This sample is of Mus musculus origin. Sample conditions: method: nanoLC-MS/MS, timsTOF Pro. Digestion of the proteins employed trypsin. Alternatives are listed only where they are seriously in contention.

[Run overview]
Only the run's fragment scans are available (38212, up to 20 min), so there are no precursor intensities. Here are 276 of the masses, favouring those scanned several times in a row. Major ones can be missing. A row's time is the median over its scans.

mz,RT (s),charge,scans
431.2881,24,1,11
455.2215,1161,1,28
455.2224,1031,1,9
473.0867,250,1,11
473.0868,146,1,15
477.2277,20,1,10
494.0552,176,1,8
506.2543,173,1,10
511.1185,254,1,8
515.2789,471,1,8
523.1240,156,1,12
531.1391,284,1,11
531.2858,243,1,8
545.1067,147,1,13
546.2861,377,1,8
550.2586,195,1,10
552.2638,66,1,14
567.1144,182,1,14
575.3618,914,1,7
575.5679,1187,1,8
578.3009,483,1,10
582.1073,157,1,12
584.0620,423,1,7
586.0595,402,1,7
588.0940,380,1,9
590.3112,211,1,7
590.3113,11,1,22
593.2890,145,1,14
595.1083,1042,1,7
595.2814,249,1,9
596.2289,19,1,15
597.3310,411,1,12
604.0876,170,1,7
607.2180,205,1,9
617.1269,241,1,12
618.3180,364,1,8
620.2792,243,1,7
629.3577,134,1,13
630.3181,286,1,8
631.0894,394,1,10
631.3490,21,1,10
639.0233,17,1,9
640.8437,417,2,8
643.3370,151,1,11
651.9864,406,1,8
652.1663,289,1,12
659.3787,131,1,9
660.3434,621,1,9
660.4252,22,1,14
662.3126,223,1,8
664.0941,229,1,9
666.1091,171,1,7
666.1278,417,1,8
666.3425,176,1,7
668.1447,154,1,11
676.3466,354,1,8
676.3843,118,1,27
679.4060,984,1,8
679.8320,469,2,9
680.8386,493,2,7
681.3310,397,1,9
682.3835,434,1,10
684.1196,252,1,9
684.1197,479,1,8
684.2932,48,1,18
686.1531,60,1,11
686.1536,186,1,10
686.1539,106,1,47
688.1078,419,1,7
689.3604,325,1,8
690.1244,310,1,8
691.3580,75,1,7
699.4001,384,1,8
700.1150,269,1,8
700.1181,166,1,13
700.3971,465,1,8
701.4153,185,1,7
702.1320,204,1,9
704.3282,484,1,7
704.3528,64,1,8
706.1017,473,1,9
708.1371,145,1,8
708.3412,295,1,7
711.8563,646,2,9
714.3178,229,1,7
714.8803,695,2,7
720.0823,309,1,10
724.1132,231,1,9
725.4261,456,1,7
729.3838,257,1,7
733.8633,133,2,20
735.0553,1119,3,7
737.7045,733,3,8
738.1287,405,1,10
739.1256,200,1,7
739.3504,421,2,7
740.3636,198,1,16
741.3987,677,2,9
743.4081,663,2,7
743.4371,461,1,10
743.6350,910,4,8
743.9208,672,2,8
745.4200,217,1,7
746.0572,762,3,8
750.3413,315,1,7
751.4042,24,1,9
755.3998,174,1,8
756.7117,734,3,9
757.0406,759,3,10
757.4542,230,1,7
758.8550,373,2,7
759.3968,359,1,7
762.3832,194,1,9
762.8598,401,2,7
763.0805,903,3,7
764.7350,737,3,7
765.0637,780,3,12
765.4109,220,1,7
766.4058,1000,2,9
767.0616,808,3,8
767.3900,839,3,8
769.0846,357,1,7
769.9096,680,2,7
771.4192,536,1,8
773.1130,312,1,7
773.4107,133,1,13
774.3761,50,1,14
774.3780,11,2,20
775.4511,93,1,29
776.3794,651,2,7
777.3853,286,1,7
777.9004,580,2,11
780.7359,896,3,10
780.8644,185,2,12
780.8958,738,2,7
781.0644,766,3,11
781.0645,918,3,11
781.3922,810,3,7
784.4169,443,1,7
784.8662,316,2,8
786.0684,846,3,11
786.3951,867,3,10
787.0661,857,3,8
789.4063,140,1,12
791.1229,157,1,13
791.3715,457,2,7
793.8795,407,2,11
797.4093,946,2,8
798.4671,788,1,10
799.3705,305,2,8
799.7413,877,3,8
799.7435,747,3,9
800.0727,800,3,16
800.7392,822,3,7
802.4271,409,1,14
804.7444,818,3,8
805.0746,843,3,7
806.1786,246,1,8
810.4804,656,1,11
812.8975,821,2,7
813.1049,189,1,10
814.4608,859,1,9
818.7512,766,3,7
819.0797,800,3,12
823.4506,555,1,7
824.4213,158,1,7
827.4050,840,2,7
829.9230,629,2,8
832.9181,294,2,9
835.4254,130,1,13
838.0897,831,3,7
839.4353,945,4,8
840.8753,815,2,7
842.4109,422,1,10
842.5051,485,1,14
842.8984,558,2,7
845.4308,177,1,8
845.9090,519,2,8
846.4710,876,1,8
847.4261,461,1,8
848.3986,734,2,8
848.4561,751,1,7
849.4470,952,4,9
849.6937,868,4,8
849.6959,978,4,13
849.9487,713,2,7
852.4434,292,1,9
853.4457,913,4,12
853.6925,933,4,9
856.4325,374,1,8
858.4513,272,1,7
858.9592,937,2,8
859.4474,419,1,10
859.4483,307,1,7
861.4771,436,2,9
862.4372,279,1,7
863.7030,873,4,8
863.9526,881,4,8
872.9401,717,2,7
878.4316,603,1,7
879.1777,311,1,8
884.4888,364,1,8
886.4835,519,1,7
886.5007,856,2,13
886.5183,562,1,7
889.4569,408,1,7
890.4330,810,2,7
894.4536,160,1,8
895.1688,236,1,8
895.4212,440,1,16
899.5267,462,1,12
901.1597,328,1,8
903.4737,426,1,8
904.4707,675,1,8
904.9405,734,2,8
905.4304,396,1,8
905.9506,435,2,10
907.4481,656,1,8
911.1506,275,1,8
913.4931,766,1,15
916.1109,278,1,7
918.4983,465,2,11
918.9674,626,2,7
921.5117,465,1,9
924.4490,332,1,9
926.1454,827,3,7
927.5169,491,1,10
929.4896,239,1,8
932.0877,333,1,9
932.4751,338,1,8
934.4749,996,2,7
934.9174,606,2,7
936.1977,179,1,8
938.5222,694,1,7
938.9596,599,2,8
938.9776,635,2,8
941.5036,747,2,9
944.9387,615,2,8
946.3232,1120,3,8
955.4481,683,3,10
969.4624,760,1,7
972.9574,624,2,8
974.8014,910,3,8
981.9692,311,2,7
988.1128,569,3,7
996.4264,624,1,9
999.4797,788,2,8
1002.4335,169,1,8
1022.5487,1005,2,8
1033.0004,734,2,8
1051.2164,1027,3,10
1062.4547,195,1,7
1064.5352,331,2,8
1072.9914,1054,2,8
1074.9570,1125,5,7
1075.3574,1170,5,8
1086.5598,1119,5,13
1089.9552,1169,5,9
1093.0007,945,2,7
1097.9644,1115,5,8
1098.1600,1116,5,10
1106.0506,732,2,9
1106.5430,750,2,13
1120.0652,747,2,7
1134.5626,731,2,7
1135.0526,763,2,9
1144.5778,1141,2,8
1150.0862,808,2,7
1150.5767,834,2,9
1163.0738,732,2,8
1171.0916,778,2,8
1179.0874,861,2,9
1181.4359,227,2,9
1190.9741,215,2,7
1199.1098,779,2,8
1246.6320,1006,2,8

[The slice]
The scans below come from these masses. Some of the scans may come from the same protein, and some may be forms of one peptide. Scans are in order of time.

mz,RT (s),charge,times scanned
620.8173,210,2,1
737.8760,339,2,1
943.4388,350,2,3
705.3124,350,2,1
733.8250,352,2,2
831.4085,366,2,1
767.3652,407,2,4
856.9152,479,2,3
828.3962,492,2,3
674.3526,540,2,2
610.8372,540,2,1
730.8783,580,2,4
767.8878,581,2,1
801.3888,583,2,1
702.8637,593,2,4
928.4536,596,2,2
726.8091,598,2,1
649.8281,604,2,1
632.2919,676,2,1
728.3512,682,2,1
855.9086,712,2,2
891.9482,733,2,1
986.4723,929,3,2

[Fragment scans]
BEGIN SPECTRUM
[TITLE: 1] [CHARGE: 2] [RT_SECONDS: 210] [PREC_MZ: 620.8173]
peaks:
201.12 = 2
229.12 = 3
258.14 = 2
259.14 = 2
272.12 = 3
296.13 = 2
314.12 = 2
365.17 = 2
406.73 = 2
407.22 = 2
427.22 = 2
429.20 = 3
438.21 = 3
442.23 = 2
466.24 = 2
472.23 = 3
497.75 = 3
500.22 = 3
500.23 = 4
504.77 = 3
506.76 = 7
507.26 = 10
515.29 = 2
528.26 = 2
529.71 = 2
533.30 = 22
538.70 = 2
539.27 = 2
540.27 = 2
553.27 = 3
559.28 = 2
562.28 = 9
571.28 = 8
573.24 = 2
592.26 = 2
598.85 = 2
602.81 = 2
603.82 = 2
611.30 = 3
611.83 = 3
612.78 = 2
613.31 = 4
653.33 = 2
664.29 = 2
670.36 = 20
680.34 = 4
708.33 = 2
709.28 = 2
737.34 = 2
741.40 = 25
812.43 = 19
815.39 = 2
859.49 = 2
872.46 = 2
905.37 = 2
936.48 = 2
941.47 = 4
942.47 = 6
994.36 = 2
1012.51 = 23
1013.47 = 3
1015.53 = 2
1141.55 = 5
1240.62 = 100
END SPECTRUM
Assigned peaks: {"y_5": 533.30, "y_6 +H": 670.36, "y_7 +A": 741.40, "y_8 +A": 812.43, "y_9 +E": 941.47, "y_10 +A": 1012.51, "y_10 2+": 506.76, "y_11 +E": 1141.55, "y_11 2+": 571.28, "b_2 +VE": 229.12, "b_4 +AE": 429.20, "b_5 +A": 500.23, "b_7 +AH": 708.33, "y_2-NH3": 259.14, "y_5-H2O": 515.29, "y_6-NH3": 653.33, "y_10-H2O 2+": 497.75, "y_11-H2O 2+": 562.28, "b_6-H2O": 553.27, "a_2": 201.12, "precursor": 1240.62, "int GTV": 258.14}
Peptide call: VEAEAAHGTVTR, 99%

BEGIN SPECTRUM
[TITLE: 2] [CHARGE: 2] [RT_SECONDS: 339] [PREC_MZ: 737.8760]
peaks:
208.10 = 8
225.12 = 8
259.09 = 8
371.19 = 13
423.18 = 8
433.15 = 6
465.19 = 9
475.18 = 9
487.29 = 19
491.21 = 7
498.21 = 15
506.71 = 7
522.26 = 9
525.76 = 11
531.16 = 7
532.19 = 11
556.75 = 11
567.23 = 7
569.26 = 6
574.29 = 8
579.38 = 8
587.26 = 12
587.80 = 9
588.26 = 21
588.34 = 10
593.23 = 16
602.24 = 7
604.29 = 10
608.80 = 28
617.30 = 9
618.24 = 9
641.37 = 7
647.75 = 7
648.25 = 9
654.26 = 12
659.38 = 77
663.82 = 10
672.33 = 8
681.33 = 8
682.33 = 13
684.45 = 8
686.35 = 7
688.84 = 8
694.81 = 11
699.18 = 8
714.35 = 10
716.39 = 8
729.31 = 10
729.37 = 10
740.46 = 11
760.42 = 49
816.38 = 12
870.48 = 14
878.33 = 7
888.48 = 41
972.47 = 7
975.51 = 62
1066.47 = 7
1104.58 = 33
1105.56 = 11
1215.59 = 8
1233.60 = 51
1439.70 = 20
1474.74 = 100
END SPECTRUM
Assigned peaks: {"y_4": 487.29, "y_5 +T": 588.34, "y_6 +A": 659.38, "y_7 +T": 760.42, "y_8 +Q": 888.48, "y_9 +S": 975.51, "y_11 +EE": 1233.60, "y_11 2+": 617.30, "y_12 2+ +Q": 681.33, "b_3 +LQE": 371.19, "b_5 +ES": 587.26, "b_7 +QT": 816.38, "y_6-H2O": 641.37, "y_8-H2O": 870.48, "y_11-H2O": 1215.59, "y_12-H2O 2+": 672.33, "b_2-NH3": 225.12, "b_5-H2O": 569.26, "precursor-NH3 2+": 729.37, "precursor": 1474.74, "int EE": 259.09}
Peptide call: LQEESQTATAQLR, 99%

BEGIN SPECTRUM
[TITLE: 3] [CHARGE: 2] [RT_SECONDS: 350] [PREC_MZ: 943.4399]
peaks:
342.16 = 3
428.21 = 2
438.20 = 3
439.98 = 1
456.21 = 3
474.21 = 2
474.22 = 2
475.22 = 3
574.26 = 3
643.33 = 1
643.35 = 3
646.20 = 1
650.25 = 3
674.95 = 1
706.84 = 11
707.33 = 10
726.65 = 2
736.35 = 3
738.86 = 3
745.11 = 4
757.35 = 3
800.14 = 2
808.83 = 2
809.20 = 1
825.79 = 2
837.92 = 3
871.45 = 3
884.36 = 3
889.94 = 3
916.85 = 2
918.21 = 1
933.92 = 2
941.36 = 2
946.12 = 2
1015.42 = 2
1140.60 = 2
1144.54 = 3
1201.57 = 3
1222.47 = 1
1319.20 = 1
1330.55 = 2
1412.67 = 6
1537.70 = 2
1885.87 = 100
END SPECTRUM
Assigned peaks: {"y_7": 643.33, "y_9 +VE": 871.45, "y_12 +DSA": 1144.54, "y_13 +G": 1201.57, "y_16 +PGG": 1412.67, "y_16 2+": 706.84, "y_17 2+ +T": 757.35, "b_5": 474.22, "b_12": 1015.42, "b_15 +VES": 1330.55, "b_5-H2O": 456.21, "b_18-H2O": 1537.70, "precursor": 1885.87}
Peptide call: LGDSTPGGGDSAVESGPAPSK, 90%

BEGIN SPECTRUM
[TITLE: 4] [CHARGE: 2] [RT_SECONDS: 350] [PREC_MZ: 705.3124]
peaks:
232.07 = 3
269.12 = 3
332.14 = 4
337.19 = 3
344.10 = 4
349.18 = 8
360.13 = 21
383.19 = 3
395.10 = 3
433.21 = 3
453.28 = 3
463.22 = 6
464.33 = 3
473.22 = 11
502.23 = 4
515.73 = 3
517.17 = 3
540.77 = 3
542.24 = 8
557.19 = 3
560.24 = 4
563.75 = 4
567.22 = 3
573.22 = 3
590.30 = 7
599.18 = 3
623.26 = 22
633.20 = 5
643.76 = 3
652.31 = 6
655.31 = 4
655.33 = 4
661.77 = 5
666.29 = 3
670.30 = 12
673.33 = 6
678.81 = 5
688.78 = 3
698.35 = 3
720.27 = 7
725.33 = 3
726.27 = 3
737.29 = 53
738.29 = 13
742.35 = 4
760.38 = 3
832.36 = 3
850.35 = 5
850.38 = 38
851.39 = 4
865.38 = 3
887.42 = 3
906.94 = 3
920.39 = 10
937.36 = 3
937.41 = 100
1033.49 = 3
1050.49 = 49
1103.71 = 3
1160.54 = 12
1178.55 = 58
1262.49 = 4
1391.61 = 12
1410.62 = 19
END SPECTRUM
Assigned peaks: {"y_3 +SSR": 349.18, "y_4 +N": 463.22, "y_5 +C[Carbamidomethyl]": 623.26, "y_6 +N": 737.29, "y_7 +L": 850.38, "y_8 +S": 937.41, "y_9 +L": 1050.49, "y_10 +Q": 1178.55, "b_2 +AC[Carbamidomethyl]": 232.07, "b_3 +Q": 360.13, "b_4 +L": 473.22, "b_5 +S": 560.24, "b_6 +L": 673.33, "y_6-NH3": 720.27, "y_7-H2O": 832.36, "y_8-NH3": 920.39, "y_9-NH3": 1033.49, "y_10-H2O": 1160.54, "b_5-H2O": 542.24, "b_6-H2O": 655.33, "a_3": 332.14}
Peptide call: AC[Carbamidomethyl]QLSLNC[Carbamidomethyl]NSSR, 99%

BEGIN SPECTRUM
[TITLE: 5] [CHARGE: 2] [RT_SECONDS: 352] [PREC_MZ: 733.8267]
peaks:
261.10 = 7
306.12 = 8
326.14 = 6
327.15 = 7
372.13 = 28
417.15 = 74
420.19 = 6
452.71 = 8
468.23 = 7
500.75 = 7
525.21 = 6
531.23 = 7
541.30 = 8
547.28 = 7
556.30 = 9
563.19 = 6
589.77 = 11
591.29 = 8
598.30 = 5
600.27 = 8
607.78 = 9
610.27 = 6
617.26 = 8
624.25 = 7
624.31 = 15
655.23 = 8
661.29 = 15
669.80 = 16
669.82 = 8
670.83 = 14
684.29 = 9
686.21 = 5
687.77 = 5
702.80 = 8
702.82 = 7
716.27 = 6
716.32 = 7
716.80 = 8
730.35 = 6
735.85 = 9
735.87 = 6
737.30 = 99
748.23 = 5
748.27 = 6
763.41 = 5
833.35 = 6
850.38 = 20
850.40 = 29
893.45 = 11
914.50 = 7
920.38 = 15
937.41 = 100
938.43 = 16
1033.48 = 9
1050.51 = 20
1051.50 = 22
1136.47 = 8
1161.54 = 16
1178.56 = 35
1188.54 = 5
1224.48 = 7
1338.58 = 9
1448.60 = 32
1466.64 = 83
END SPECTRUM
Against scan 4, this peptide measures about 57.03 Da heavier. Shared peaks include scan 4's y_6, y_7, y_8, y_9 and y_10. Shifted by that mass: that scan's b_3 to 417.15, b_5 to 617.26, b_6 to 730.35.
Assigned peaks: {"y_6": 737.30, "y_7 +L": 850.38, "y_8 +S": 937.41, "y_9 +L": 1050.51, "y_10 +Q": 1178.56, "y_10 2+": 589.77, "y_11 +C[Carbamidomethyl]": 1338.58, "y_11 2+": 669.80, "b_3 +[Carbamidomethyl]-AC[Carbamidomethyl]Q": 417.15, "b_5 +LS": 617.26, "b_6 +L": 730.35, "y_7-NH3": 833.35, "y_8-NH3": 920.38, "y_9-NH3": 1033.48, "y_10-NH3": 1161.54, "y_11-NH3 2+": 661.29, "a_2": 261.10, "precursor": 1466.64}
Peptide call: [Carbamidomethyl]-AC[Carbamidomethyl]QLSLNC[Carbamidomethyl]NSSR, 85%

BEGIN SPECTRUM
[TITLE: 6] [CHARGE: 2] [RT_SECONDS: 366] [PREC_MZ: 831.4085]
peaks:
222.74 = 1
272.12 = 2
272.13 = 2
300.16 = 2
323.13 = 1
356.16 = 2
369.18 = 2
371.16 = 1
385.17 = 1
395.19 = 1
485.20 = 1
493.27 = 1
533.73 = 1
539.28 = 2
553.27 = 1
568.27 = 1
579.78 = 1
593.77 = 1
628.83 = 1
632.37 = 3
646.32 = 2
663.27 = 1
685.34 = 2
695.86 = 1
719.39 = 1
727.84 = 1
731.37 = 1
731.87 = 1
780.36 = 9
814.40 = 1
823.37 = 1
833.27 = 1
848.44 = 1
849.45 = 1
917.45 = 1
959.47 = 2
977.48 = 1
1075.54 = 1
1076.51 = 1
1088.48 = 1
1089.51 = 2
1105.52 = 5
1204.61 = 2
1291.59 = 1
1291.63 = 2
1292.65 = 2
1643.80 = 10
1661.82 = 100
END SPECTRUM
Assigned peaks: {"y_5": 632.37, "y_6 +S": 719.39, "y_7 +E": 848.44, "y_8 +E": 977.48, "y_9 +Q": 1105.52, "y_9 2+": 553.27, "y_10 +V": 1204.61, "y_11 +S": 1291.63, "y_11 2+": 646.32, "y_12 2+ +V": 695.86, "y_13 2+ +A": 731.37, "b_3 +EAA": 272.13, "b_8": 814.40, "y_8-H2O": 959.47, "b_6-H2O": 539.28, "precursor": 1661.82}
Peptide call: EAAVSVQEESDLEKK, 99%

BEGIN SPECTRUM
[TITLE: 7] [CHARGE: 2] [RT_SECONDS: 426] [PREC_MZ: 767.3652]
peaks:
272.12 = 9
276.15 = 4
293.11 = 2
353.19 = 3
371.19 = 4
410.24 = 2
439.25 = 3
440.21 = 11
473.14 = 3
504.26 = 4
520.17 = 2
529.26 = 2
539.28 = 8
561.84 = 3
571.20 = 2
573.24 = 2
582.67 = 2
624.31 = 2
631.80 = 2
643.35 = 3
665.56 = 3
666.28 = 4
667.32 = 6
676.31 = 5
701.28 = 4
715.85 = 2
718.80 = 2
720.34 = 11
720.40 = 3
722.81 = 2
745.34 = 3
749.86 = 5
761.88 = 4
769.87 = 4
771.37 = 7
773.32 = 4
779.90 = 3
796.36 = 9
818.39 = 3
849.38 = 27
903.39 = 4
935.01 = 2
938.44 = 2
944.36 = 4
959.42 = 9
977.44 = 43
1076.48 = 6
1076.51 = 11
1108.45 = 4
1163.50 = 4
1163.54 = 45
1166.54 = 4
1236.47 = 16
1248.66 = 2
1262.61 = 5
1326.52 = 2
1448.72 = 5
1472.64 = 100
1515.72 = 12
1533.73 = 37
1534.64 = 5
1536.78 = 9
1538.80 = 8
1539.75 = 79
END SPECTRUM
Against scan 6, this peptide measures about 128.09 Da lighter. The peaks in common include that scan's b_3. Moved by the same mass: that scan's y_7 to 720.34 (y_6 here), y_8 to 849.38 (y_7 here), y_9 to 977.44 (y_8 here), y_10 to 1076.51 (y_9 here), y_11 to 1163.54 (y_10 here).
Assigned peaks: {"y_2 +EK": 276.15, "y_4 +DL": 504.26, "y_6 +ES": 720.34, "y_7 +E": 849.38, "y_8 +Q": 977.44, "y_9 +V": 1076.51, "y_10 +S": 1163.54, "y_11 +V": 1262.61, "y_11 2+": 631.80, "y_12 2+ +A": 667.32, "b_3 +EAA": 272.12, "b_4 +V": 371.19, "y_8-H2O": 959.42, "b_5-H2O": 440.21, "b_6-H2O": 539.28}
Peptide call: EAAVSVQEESDLEK, 99%

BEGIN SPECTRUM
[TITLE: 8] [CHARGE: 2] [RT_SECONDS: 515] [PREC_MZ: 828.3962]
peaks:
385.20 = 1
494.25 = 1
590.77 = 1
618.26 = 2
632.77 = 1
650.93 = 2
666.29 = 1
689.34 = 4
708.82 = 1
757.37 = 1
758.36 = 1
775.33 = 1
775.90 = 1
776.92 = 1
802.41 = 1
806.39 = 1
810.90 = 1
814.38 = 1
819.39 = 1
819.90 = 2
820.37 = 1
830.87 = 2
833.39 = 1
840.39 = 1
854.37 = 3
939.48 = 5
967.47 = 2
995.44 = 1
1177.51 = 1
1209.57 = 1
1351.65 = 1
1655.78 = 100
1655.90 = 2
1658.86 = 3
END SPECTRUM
Assigned peaks: {"y_5": 689.34, "y_6 +L": 802.41, "y_7 +H": 939.48, "y_12 2+": 757.37, "b_6": 618.26, "b_8 +VH": 854.37, "b_9 +L": 967.47, "b_11 +NQ": 1209.57, "precursor-H2O 2+": 819.39, "precursor-NH3 2+": 819.90}
Peptide call: AAVDTC[Carbamidomethyl]VHLNQWNK, 90%

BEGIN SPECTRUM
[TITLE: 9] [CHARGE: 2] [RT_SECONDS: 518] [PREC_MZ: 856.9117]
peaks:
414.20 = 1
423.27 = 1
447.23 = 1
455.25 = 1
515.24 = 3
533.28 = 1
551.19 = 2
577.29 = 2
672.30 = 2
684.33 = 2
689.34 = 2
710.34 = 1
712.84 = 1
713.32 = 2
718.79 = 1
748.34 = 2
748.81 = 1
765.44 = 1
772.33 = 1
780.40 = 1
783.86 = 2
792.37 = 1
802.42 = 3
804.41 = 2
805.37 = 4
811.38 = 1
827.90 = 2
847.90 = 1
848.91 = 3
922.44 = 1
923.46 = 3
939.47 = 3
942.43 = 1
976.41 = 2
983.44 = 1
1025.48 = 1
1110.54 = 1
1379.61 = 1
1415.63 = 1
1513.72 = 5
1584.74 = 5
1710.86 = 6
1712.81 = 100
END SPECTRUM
Against scan 8, this peptide measures about 57.03 Da heavier. Shared peaks include scan 8's y_5, y_6 and y_7.
Assigned peaks: {"y_3 +WNK": 447.23, "y_5 +NQ": 689.34, "y_6 +L": 802.42, "y_7 +H": 939.47, "y_12": 1513.72, "y_13 +A": 1584.74, "b_4": 414.20, "b_5 +T": 515.24, "b_13 2+": 783.86, "y_5-NH3": 672.30, "y_7-NH3": 922.44, "y_12-H2O 2+": 748.34, "precursor-H2O 2+": 847.90, "precursor": 1712.81}
Peptide call: [Carbamidomethyl]-AAVDTC[Carbamidomethyl]VHLNQWNK, 85%

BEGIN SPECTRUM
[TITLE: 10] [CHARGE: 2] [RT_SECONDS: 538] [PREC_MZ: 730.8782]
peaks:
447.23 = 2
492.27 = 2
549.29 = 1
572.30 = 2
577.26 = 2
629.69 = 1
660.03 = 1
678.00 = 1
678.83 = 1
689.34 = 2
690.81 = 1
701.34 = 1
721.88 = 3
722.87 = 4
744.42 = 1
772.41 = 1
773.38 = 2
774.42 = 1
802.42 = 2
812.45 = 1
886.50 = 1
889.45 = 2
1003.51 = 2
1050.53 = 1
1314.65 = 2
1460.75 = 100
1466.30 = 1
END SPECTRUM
Assigned peaks: {"y_5": 447.23, "y_7 +LE": 689.34, "y_8 +L": 802.42, "y_9 +S": 889.45, "y_10 +N": 1003.51, "b_5": 572.30, "b_7 +SL": 772.41, "b_13": 1314.65, "a_7": 744.42, "precursor-H2O 2+": 721.88, "precursor": 1460.75}
Peptide call: KSELNSLLEGGEGK, 90%

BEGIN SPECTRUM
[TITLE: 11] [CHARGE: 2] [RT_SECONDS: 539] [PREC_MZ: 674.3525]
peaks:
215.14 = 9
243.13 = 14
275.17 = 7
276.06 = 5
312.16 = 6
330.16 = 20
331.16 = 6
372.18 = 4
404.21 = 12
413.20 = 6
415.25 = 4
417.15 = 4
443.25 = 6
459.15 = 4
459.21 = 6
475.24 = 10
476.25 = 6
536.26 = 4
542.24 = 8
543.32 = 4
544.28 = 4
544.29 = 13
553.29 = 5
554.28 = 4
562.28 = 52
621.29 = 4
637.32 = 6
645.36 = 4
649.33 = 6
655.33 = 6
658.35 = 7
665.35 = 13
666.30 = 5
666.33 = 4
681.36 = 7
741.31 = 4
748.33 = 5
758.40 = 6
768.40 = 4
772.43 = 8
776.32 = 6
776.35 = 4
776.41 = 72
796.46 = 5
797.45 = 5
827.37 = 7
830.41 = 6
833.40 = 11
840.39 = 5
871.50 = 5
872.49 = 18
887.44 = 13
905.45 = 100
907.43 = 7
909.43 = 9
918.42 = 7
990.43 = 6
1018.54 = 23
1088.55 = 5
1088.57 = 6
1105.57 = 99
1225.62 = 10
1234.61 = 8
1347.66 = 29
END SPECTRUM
Assigned peaks: {"y_2 +QK": 275.17, "y_3 +E": 404.21, "y_4 +A": 475.24, "y_5 +S": 562.28, "y_7 +TL": 776.41, "y_8 +E": 905.45, "y_9 +L": 1018.54, "y_10 +S": 1105.57, "y_10 2+": 553.29, "y_11 +E": 1234.61, "b_2 +LE": 243.13, "b_3 +S": 330.16, "b_4 +L": 443.25, "y_5-H2O": 544.28, "y_6-NH3": 658.35, "y_7-H2O": 758.40, "y_8-H2O": 887.44, "y_10-NH3": 1088.55, "y_10-H2O 2+": 544.29, "b_3-H2O": 312.16, "b_5-H2O": 554.28, "b_6-H2O": 655.33, "b_7-H2O": 768.40, "a_2": 215.14, "a_4": 415.25, "precursor-H2O 2+": 665.35, "int ESLE": 459.21}
Peptide call: LESLETLSAEQK, 99%

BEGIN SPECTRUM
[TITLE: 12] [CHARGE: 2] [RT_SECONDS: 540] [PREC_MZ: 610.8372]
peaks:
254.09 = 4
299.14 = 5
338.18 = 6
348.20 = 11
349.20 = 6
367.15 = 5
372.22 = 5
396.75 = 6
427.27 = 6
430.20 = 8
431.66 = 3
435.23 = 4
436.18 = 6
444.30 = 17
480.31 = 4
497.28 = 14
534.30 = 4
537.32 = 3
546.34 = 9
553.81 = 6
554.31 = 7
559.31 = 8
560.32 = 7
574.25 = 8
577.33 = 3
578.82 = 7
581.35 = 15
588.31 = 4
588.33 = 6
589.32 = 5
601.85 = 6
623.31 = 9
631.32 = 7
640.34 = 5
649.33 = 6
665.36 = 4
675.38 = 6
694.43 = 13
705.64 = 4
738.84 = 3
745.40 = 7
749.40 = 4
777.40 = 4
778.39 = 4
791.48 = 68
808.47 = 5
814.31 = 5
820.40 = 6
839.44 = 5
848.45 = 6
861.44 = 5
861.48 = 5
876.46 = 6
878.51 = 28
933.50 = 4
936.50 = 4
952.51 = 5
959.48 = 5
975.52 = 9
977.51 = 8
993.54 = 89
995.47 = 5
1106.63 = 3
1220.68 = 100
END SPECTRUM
Assigned peaks: {"y_4": 444.30, "y_5 +H": 581.35, "y_6 +L": 694.43, "y_7 +P": 791.48, "y_8 +S": 878.51, "y_9 +D": 993.54, "y_9 2+": 497.28, "y_10 +L": 1106.63, "y_10 2+": 553.81, "b_4": 430.20, "b_6 +PL": 640.34, "b_7 +H": 777.40, "b_8 +V": 876.46, "b_9 +V": 975.52, "y_4-NH3": 427.27, "y_8-NH3": 861.48, "a_7": 749.40, "precursor-H2O 2+": 601.85, "precursor": 1220.68, "int PLH": 348.20, "int SPLH": 435.23}
Peptide call: [Carbamidomethyl]-GLDSPLHVVAR, 65%

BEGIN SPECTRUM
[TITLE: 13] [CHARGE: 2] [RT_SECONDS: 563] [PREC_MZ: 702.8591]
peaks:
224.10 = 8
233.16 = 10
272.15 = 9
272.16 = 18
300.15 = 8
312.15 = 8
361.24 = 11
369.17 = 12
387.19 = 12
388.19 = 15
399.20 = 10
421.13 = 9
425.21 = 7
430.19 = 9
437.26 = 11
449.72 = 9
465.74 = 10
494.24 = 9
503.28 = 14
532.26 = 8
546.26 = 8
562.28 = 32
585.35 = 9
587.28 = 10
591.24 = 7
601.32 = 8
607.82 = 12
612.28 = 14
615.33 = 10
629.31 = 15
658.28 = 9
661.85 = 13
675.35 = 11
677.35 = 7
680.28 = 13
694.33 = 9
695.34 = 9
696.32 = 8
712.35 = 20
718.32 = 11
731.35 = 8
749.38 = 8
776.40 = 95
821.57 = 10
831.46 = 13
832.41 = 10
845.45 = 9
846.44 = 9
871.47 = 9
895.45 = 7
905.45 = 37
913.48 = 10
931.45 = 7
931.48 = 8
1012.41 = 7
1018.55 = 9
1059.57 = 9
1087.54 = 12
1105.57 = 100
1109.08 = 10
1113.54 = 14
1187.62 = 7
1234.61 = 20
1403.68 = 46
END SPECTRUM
Against scan 11, the neutral mass is about 57.01 Da heavier. Shared peaks include that scan's y_5, y_7, y_8, y_9, y_10 and y_11. Moved by the same mass: that scan's b_2 to 300.15.
Assigned peaks: {"y_5": 562.28, "y_7 +TL": 776.40, "y_8 +E": 905.45, "y_9 +L": 1018.55, "y_10 +S": 1105.57, "y_11 +E": 1234.61, "b_2 +[Carbamidomethyl]-LE": 300.15, "b_3 +S": 387.19, "b_5 +LE": 629.31, "y_10-H2O": 1087.54, "b_3-H2O": 369.17, "b_6-H2O": 712.35, "a_2": 272.16, "a_5": 601.32}
Peptide call: [Carbamidomethyl]-LESLETLSAEQK, 70%

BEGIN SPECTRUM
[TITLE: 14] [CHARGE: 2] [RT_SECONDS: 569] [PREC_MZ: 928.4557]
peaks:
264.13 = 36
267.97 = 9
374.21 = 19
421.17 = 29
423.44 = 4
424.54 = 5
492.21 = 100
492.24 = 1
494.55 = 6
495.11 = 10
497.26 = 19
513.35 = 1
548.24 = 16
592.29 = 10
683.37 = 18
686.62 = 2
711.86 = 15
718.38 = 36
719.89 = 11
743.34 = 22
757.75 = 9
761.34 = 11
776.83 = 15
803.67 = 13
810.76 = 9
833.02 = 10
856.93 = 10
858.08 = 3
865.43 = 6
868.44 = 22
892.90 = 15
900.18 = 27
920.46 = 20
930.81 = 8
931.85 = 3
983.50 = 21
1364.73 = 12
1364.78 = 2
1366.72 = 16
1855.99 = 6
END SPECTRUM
Assigned peaks: {"y_8": 868.44, "y_13": 1364.73, "y_14 2+ +A": 718.38, "b_3 +[Carbamidomethyl]-SFE": 421.17, "b_4 +A": 492.21, "b_7 +PAT": 761.34, "b_7-H2O": 743.34, "a_2": 264.13}
Peptide call: [Carbamidomethyl]-SFEAPATINSASLHPEK, 40%

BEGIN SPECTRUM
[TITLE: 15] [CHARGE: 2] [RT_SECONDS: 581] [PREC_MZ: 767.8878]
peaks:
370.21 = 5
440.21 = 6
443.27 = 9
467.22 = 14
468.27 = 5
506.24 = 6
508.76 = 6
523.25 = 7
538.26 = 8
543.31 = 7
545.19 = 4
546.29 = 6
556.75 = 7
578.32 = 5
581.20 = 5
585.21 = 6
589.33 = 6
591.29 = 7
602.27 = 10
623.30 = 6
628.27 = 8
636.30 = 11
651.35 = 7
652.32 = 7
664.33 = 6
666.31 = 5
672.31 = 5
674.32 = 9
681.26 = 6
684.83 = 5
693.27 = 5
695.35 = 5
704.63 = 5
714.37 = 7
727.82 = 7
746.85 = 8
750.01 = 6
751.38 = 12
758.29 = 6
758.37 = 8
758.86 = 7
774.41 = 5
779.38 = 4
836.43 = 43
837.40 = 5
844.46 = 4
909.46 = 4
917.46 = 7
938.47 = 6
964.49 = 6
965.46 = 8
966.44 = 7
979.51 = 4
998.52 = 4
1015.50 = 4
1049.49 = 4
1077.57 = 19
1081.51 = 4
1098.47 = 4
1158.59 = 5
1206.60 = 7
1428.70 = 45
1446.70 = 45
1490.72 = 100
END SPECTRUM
Assigned peaks: {"y_3 +YER": 467.22, "y_4 +A": 538.26, "y_5 +L": 651.35, "y_7 +GQ": 836.43, "y_8 +Q": 964.49, "y_9 +L": 1077.57, "y_10 +E": 1206.60, "y_11-NH3 2+": 652.32, "b_4-H2O": 440.21, "b_9-H2O": 979.51}
Peptide call: TINELQGQLAYER, 90%

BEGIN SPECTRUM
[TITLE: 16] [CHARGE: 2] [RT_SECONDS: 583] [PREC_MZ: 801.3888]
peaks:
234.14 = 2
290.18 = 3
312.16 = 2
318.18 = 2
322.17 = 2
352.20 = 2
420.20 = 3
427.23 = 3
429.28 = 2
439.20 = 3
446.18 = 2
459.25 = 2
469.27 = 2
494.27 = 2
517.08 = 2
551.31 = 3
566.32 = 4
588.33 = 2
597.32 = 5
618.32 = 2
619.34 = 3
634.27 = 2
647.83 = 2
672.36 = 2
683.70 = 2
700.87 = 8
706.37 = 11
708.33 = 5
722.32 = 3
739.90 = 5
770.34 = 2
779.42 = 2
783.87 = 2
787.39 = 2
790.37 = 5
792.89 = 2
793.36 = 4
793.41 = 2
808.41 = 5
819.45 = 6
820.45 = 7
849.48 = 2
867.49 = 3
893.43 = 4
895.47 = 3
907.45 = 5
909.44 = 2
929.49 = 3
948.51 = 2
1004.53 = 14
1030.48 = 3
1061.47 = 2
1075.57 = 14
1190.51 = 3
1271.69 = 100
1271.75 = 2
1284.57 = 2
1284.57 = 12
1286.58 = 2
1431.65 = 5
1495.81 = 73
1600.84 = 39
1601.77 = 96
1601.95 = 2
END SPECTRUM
Assigned peaks: {"y_2 +SK": 234.14, "y_4 +AD": 420.20, "y_8": 893.43, "y_9 +H": 1030.48, "y_10 +C[Carbamidomethyl]": 1190.51, "y_12 +QL": 1431.65, "b_7": 808.41, "b_8 +T": 909.44, "y_11-NH3": 1286.58}
Peptide call: GIQLC[Carbamidomethyl]HVTWSADSK, 90%
Looks chimeric with: SLEPVAGQLSNSVATK (2+, m/z 800.93): b_6 597.32, y_6 619.34, y_7 706.37, y_8 819.45, y_10 1004.53, y_11 1075.57

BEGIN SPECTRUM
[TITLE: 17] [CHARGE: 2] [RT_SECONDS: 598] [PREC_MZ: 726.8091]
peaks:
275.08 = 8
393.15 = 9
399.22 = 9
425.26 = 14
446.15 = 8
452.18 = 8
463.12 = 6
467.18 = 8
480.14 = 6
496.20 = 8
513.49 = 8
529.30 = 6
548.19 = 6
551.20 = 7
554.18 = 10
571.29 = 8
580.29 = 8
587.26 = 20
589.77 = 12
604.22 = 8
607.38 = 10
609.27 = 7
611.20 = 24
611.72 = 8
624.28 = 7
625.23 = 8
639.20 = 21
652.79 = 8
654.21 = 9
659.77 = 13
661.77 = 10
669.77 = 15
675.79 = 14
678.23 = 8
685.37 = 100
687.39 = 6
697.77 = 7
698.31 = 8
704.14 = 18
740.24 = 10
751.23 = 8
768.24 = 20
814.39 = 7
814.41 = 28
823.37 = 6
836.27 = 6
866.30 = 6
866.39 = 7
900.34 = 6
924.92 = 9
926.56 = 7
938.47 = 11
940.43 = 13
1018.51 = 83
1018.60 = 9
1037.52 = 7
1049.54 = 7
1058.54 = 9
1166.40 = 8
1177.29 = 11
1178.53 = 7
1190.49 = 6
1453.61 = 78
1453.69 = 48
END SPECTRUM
Assigned peaks: {"y_3 +HIR": 425.26, "y_5 +PY": 685.37, "y_6 +E": 814.41, "y_8 +GF": 1018.51, "y_9 +C[Carbamidomethyl]": 1178.53, "y_9 2+": 589.77, "y_10 2+ +C[Carbamidomethyl]": 669.77, "y_11 2+ +G": 698.31, "b_3 +GGC[Carbamidomethyl]": 275.08, "b_6 +C[Carbamidomethyl]GF": 639.20, "b_7 +E": 768.24, "y_4-NH3": 571.29, "a_6": 611.20, "a_7": 740.24}
Peptide call: GGC[Carbamidomethyl]C[Carbamidomethyl]GFEPYHIR, 99%

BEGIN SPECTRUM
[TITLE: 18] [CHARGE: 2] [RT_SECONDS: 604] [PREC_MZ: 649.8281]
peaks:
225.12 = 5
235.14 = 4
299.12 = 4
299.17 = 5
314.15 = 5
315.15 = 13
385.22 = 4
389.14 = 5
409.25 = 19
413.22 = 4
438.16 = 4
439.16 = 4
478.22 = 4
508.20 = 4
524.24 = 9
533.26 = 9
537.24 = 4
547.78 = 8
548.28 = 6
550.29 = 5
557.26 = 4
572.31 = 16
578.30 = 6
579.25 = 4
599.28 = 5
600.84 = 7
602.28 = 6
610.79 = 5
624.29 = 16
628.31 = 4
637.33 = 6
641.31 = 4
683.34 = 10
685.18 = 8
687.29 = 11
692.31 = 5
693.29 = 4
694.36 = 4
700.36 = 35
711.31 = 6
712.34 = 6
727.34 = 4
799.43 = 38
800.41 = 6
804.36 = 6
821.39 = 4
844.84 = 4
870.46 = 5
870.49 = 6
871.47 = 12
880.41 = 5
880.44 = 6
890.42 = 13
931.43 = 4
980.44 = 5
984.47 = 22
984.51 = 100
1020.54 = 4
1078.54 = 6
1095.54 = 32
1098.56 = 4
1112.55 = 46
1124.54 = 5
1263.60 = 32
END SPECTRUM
Assigned peaks: {"y_3 +YVK": 409.25, "y_4 +Y": 572.31, "y_5 +Q": 700.36, "y_6 +V": 799.43, "y_7 +A": 870.49, "y_8 +N": 984.51, "b_2 +WQ": 315.15, "b_6": 727.34, "b_7 +Y": 890.42, "y_5-NH3": 683.34, "y_9-NH3": 1095.54, "y_9-NH3 2+": 548.28, "precursor-NH3 2+": 641.31, "int QNA": 314.15, "int QNAV": 413.22}
Peptide call: WQNAVQYYVK, 99%

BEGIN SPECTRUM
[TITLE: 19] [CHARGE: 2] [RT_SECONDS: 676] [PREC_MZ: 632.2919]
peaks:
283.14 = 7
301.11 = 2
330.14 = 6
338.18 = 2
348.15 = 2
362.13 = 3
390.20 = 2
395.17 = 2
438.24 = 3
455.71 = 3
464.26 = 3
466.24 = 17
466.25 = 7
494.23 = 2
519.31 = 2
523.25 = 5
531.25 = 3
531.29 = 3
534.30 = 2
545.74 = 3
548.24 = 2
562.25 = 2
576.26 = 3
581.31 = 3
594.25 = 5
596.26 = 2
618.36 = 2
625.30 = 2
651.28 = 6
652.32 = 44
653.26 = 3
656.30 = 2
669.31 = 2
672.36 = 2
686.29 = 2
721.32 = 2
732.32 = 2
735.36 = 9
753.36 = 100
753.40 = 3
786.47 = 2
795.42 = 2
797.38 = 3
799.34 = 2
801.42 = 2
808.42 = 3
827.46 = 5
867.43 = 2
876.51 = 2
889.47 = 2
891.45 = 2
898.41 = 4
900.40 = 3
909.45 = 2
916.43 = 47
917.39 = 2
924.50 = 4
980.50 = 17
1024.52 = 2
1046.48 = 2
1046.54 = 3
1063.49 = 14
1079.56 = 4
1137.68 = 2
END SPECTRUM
Assigned peaks: {"y_2 +YR": 338.18, "y_3 +Q": 466.24, "y_4 +W": 652.32, "y_5 +T": 753.36, "y_6 +Y": 916.43, "y_7 +F": 1063.49, "b_3 +EAF": 348.15, "y_5-H2O": 735.36, "y_6-H2O": 898.41, "b_3-H2O": 330.14, "b_5-H2O": 594.25}
Peptide call: EAFYTWQYR, 99%

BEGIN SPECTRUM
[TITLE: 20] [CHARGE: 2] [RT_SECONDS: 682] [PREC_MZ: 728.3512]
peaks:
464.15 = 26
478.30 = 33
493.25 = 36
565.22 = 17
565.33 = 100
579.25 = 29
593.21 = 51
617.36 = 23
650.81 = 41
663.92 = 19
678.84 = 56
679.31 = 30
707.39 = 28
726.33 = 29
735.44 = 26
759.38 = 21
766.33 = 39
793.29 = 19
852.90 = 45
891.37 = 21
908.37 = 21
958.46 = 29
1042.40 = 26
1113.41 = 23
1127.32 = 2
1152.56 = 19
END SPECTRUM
Assigned peaks: {"y_4": 478.30, "y_5 +S": 565.33, "y_7 +AV": 735.44, "y_10 +C[Carbamidomethyl]EQ": 1152.56, "b_4": 464.15, "b_5 +E": 593.21, "b_8 +QAV": 891.37}
Peptide call: VGM[Oxidation]C[Carbamidomethyl]EQAVSAFLK, 99%

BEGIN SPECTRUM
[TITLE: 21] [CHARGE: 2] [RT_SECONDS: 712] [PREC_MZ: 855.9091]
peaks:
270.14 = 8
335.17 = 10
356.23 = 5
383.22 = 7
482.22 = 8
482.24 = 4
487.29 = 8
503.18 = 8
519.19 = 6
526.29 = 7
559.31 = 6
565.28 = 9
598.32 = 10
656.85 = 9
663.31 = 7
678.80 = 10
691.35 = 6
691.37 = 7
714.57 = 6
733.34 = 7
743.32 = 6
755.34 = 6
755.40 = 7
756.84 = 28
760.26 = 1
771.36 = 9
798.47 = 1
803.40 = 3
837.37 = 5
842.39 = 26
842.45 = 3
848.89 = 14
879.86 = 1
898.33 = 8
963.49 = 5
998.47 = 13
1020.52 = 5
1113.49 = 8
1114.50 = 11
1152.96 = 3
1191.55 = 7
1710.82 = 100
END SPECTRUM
Assigned peaks: {"y_3 +GMK": 335.17, "y_4 +F": 482.24, "y_6 +TC[Carbamidomethyl]": 743.32, "y_7 +V": 842.39, "y_9 +GV": 998.47, "y_10 +D": 1113.49, "y_12 2+ +DQ": 678.80, "y_14 2+ +VG": 756.84, "b_6": 598.32, "precursor": 1710.82}
Peptide call: VVVGDQDGVVTC[Carbamidomethyl]FGMK, 99%

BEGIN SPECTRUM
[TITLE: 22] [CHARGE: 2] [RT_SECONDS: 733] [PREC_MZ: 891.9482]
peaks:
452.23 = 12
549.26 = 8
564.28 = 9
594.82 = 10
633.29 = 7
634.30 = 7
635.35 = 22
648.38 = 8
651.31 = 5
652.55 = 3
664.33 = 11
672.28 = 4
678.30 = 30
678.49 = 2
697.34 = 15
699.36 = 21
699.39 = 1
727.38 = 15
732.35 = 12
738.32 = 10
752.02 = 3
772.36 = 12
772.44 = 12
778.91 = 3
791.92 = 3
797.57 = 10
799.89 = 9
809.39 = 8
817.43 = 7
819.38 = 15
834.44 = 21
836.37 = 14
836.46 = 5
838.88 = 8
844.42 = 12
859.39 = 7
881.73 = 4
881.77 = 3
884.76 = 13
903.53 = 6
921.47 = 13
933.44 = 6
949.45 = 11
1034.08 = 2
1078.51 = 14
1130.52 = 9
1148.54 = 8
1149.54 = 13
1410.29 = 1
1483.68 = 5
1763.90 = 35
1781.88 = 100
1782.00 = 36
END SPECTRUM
Assigned peaks: {"y_5": 635.35, "y_7 +QA": 834.44, "y_13 2+": 727.38, "b_6": 678.30, "b_8 +GT": 836.37, "b_9 +L": 949.45, "b_11 +QA": 1148.54, "y_7-NH3": 817.43, "b_11-H2O": 1130.52}
Peptide call: SIEGQYGTLQAYVTPR, 90%

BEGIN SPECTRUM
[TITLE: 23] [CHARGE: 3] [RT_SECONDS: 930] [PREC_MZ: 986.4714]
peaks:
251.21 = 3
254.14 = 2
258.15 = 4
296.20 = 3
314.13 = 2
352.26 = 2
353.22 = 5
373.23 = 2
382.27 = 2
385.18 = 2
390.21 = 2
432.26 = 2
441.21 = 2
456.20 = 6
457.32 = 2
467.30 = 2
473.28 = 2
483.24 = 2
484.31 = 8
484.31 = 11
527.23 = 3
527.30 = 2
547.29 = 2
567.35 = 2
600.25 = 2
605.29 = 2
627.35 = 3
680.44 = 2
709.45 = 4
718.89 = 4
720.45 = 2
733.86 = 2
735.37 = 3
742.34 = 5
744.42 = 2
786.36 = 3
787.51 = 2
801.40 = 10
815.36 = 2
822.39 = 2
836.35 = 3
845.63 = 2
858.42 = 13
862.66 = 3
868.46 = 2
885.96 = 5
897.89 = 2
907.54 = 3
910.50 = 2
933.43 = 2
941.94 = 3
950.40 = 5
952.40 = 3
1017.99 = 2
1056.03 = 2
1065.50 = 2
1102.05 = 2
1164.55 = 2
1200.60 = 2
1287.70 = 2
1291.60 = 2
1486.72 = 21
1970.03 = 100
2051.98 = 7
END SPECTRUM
Assigned peaks: nothing assigned
Peptide call: unknown

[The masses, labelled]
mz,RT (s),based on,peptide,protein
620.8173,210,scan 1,VEAEAAHGTVTR,Idh1
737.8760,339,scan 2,LQEESQTATAQLR,Sipa1l2
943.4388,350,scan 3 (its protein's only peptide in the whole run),LGDSTPGGGDSAVESGPAPSK,Dnaaf3 (rests on one peptide)
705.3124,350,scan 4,AC[Carbamidomethyl]QLSLNC[Carbamidomethyl]NSSR,Wdr35
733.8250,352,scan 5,[Carbamidomethyl]-AC[Carbamidomethyl]QLSLNC[Carbamidomethyl]NSSR,Wdr35
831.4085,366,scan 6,EAAVSVQEESDLEKK,Dync1i2
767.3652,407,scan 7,EAAVSVQEESDLEK,Dync1i2
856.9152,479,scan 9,[Carbamidomethyl]-AAVDTC[Carbamidomethyl]VHLNQWNK,Wdr35
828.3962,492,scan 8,AAVDTC[Carbamidomethyl]VHLNQWNK,Wdr35
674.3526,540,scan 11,LESLETLSAEQK,Wdr35
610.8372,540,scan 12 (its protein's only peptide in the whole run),[Carbamidomethyl]-GLDSPLHVVAR (uncertain),"Asb9, if the peptide is right (rests on one peptide)"
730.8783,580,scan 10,KSELNSLLEGGEGK,Wdr35
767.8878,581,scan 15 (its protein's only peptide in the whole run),TINELQGQLAYER,Ankrd42 (rests on one peptide)
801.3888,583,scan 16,GIQLC[Carbamidomethyl]HVTWSADSK,Wdr35
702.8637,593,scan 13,[Carbamidomethyl]-LESLETLSAEQK (uncertain),"Wdr35, if the peptide is right"
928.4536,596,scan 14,[Carbamidomethyl]-SFEAPATINSASLHPEK (only a guess),"Strap, if the peptide is right"
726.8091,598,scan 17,GGC[Carbamidomethyl]C[Carbamidomethyl]GFEPYHIR,Bhmt (or a close relative)
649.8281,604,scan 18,WQNAVQYYVK,Wdr35
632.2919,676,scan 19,EAFYTWQYR,Wdr35
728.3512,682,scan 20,VGM[Oxidation]C[Carbamidomethyl]EQAVSAFLK,Wdr35
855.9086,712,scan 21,VVVGDQDGVVTC[Carbamidomethyl]FGMK,a variant or close relative of Bbs7
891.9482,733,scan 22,SIEGQYGTLQAYVTPR,Bbs7
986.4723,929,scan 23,unknown,-

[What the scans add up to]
- Scans 4, 5, 8, 9, 10, 11, 16, 18, 19 and 20: 8 peptides of WD repeat-containing protein 35 (Wdr35, Q8BND3). These scans cover residues 156-169, 447-455, 546-557, 816-825, 869-881, 887-900, 1091-1102 and 1123-1136 of its 1181 residues. Scan 13 may belong here too.
- Scans 6 and 7: 2 peptides of Cytoplasmic dynein 1 intermediate chain 2 (Dync1i2, O88487). These scans cover residues 42-56 of its 612 residues.
- Scans 21 and 22: 2 peptides of BBSome complex member BBS7 (Bbs7, Q8K2G4) or of its close relatives.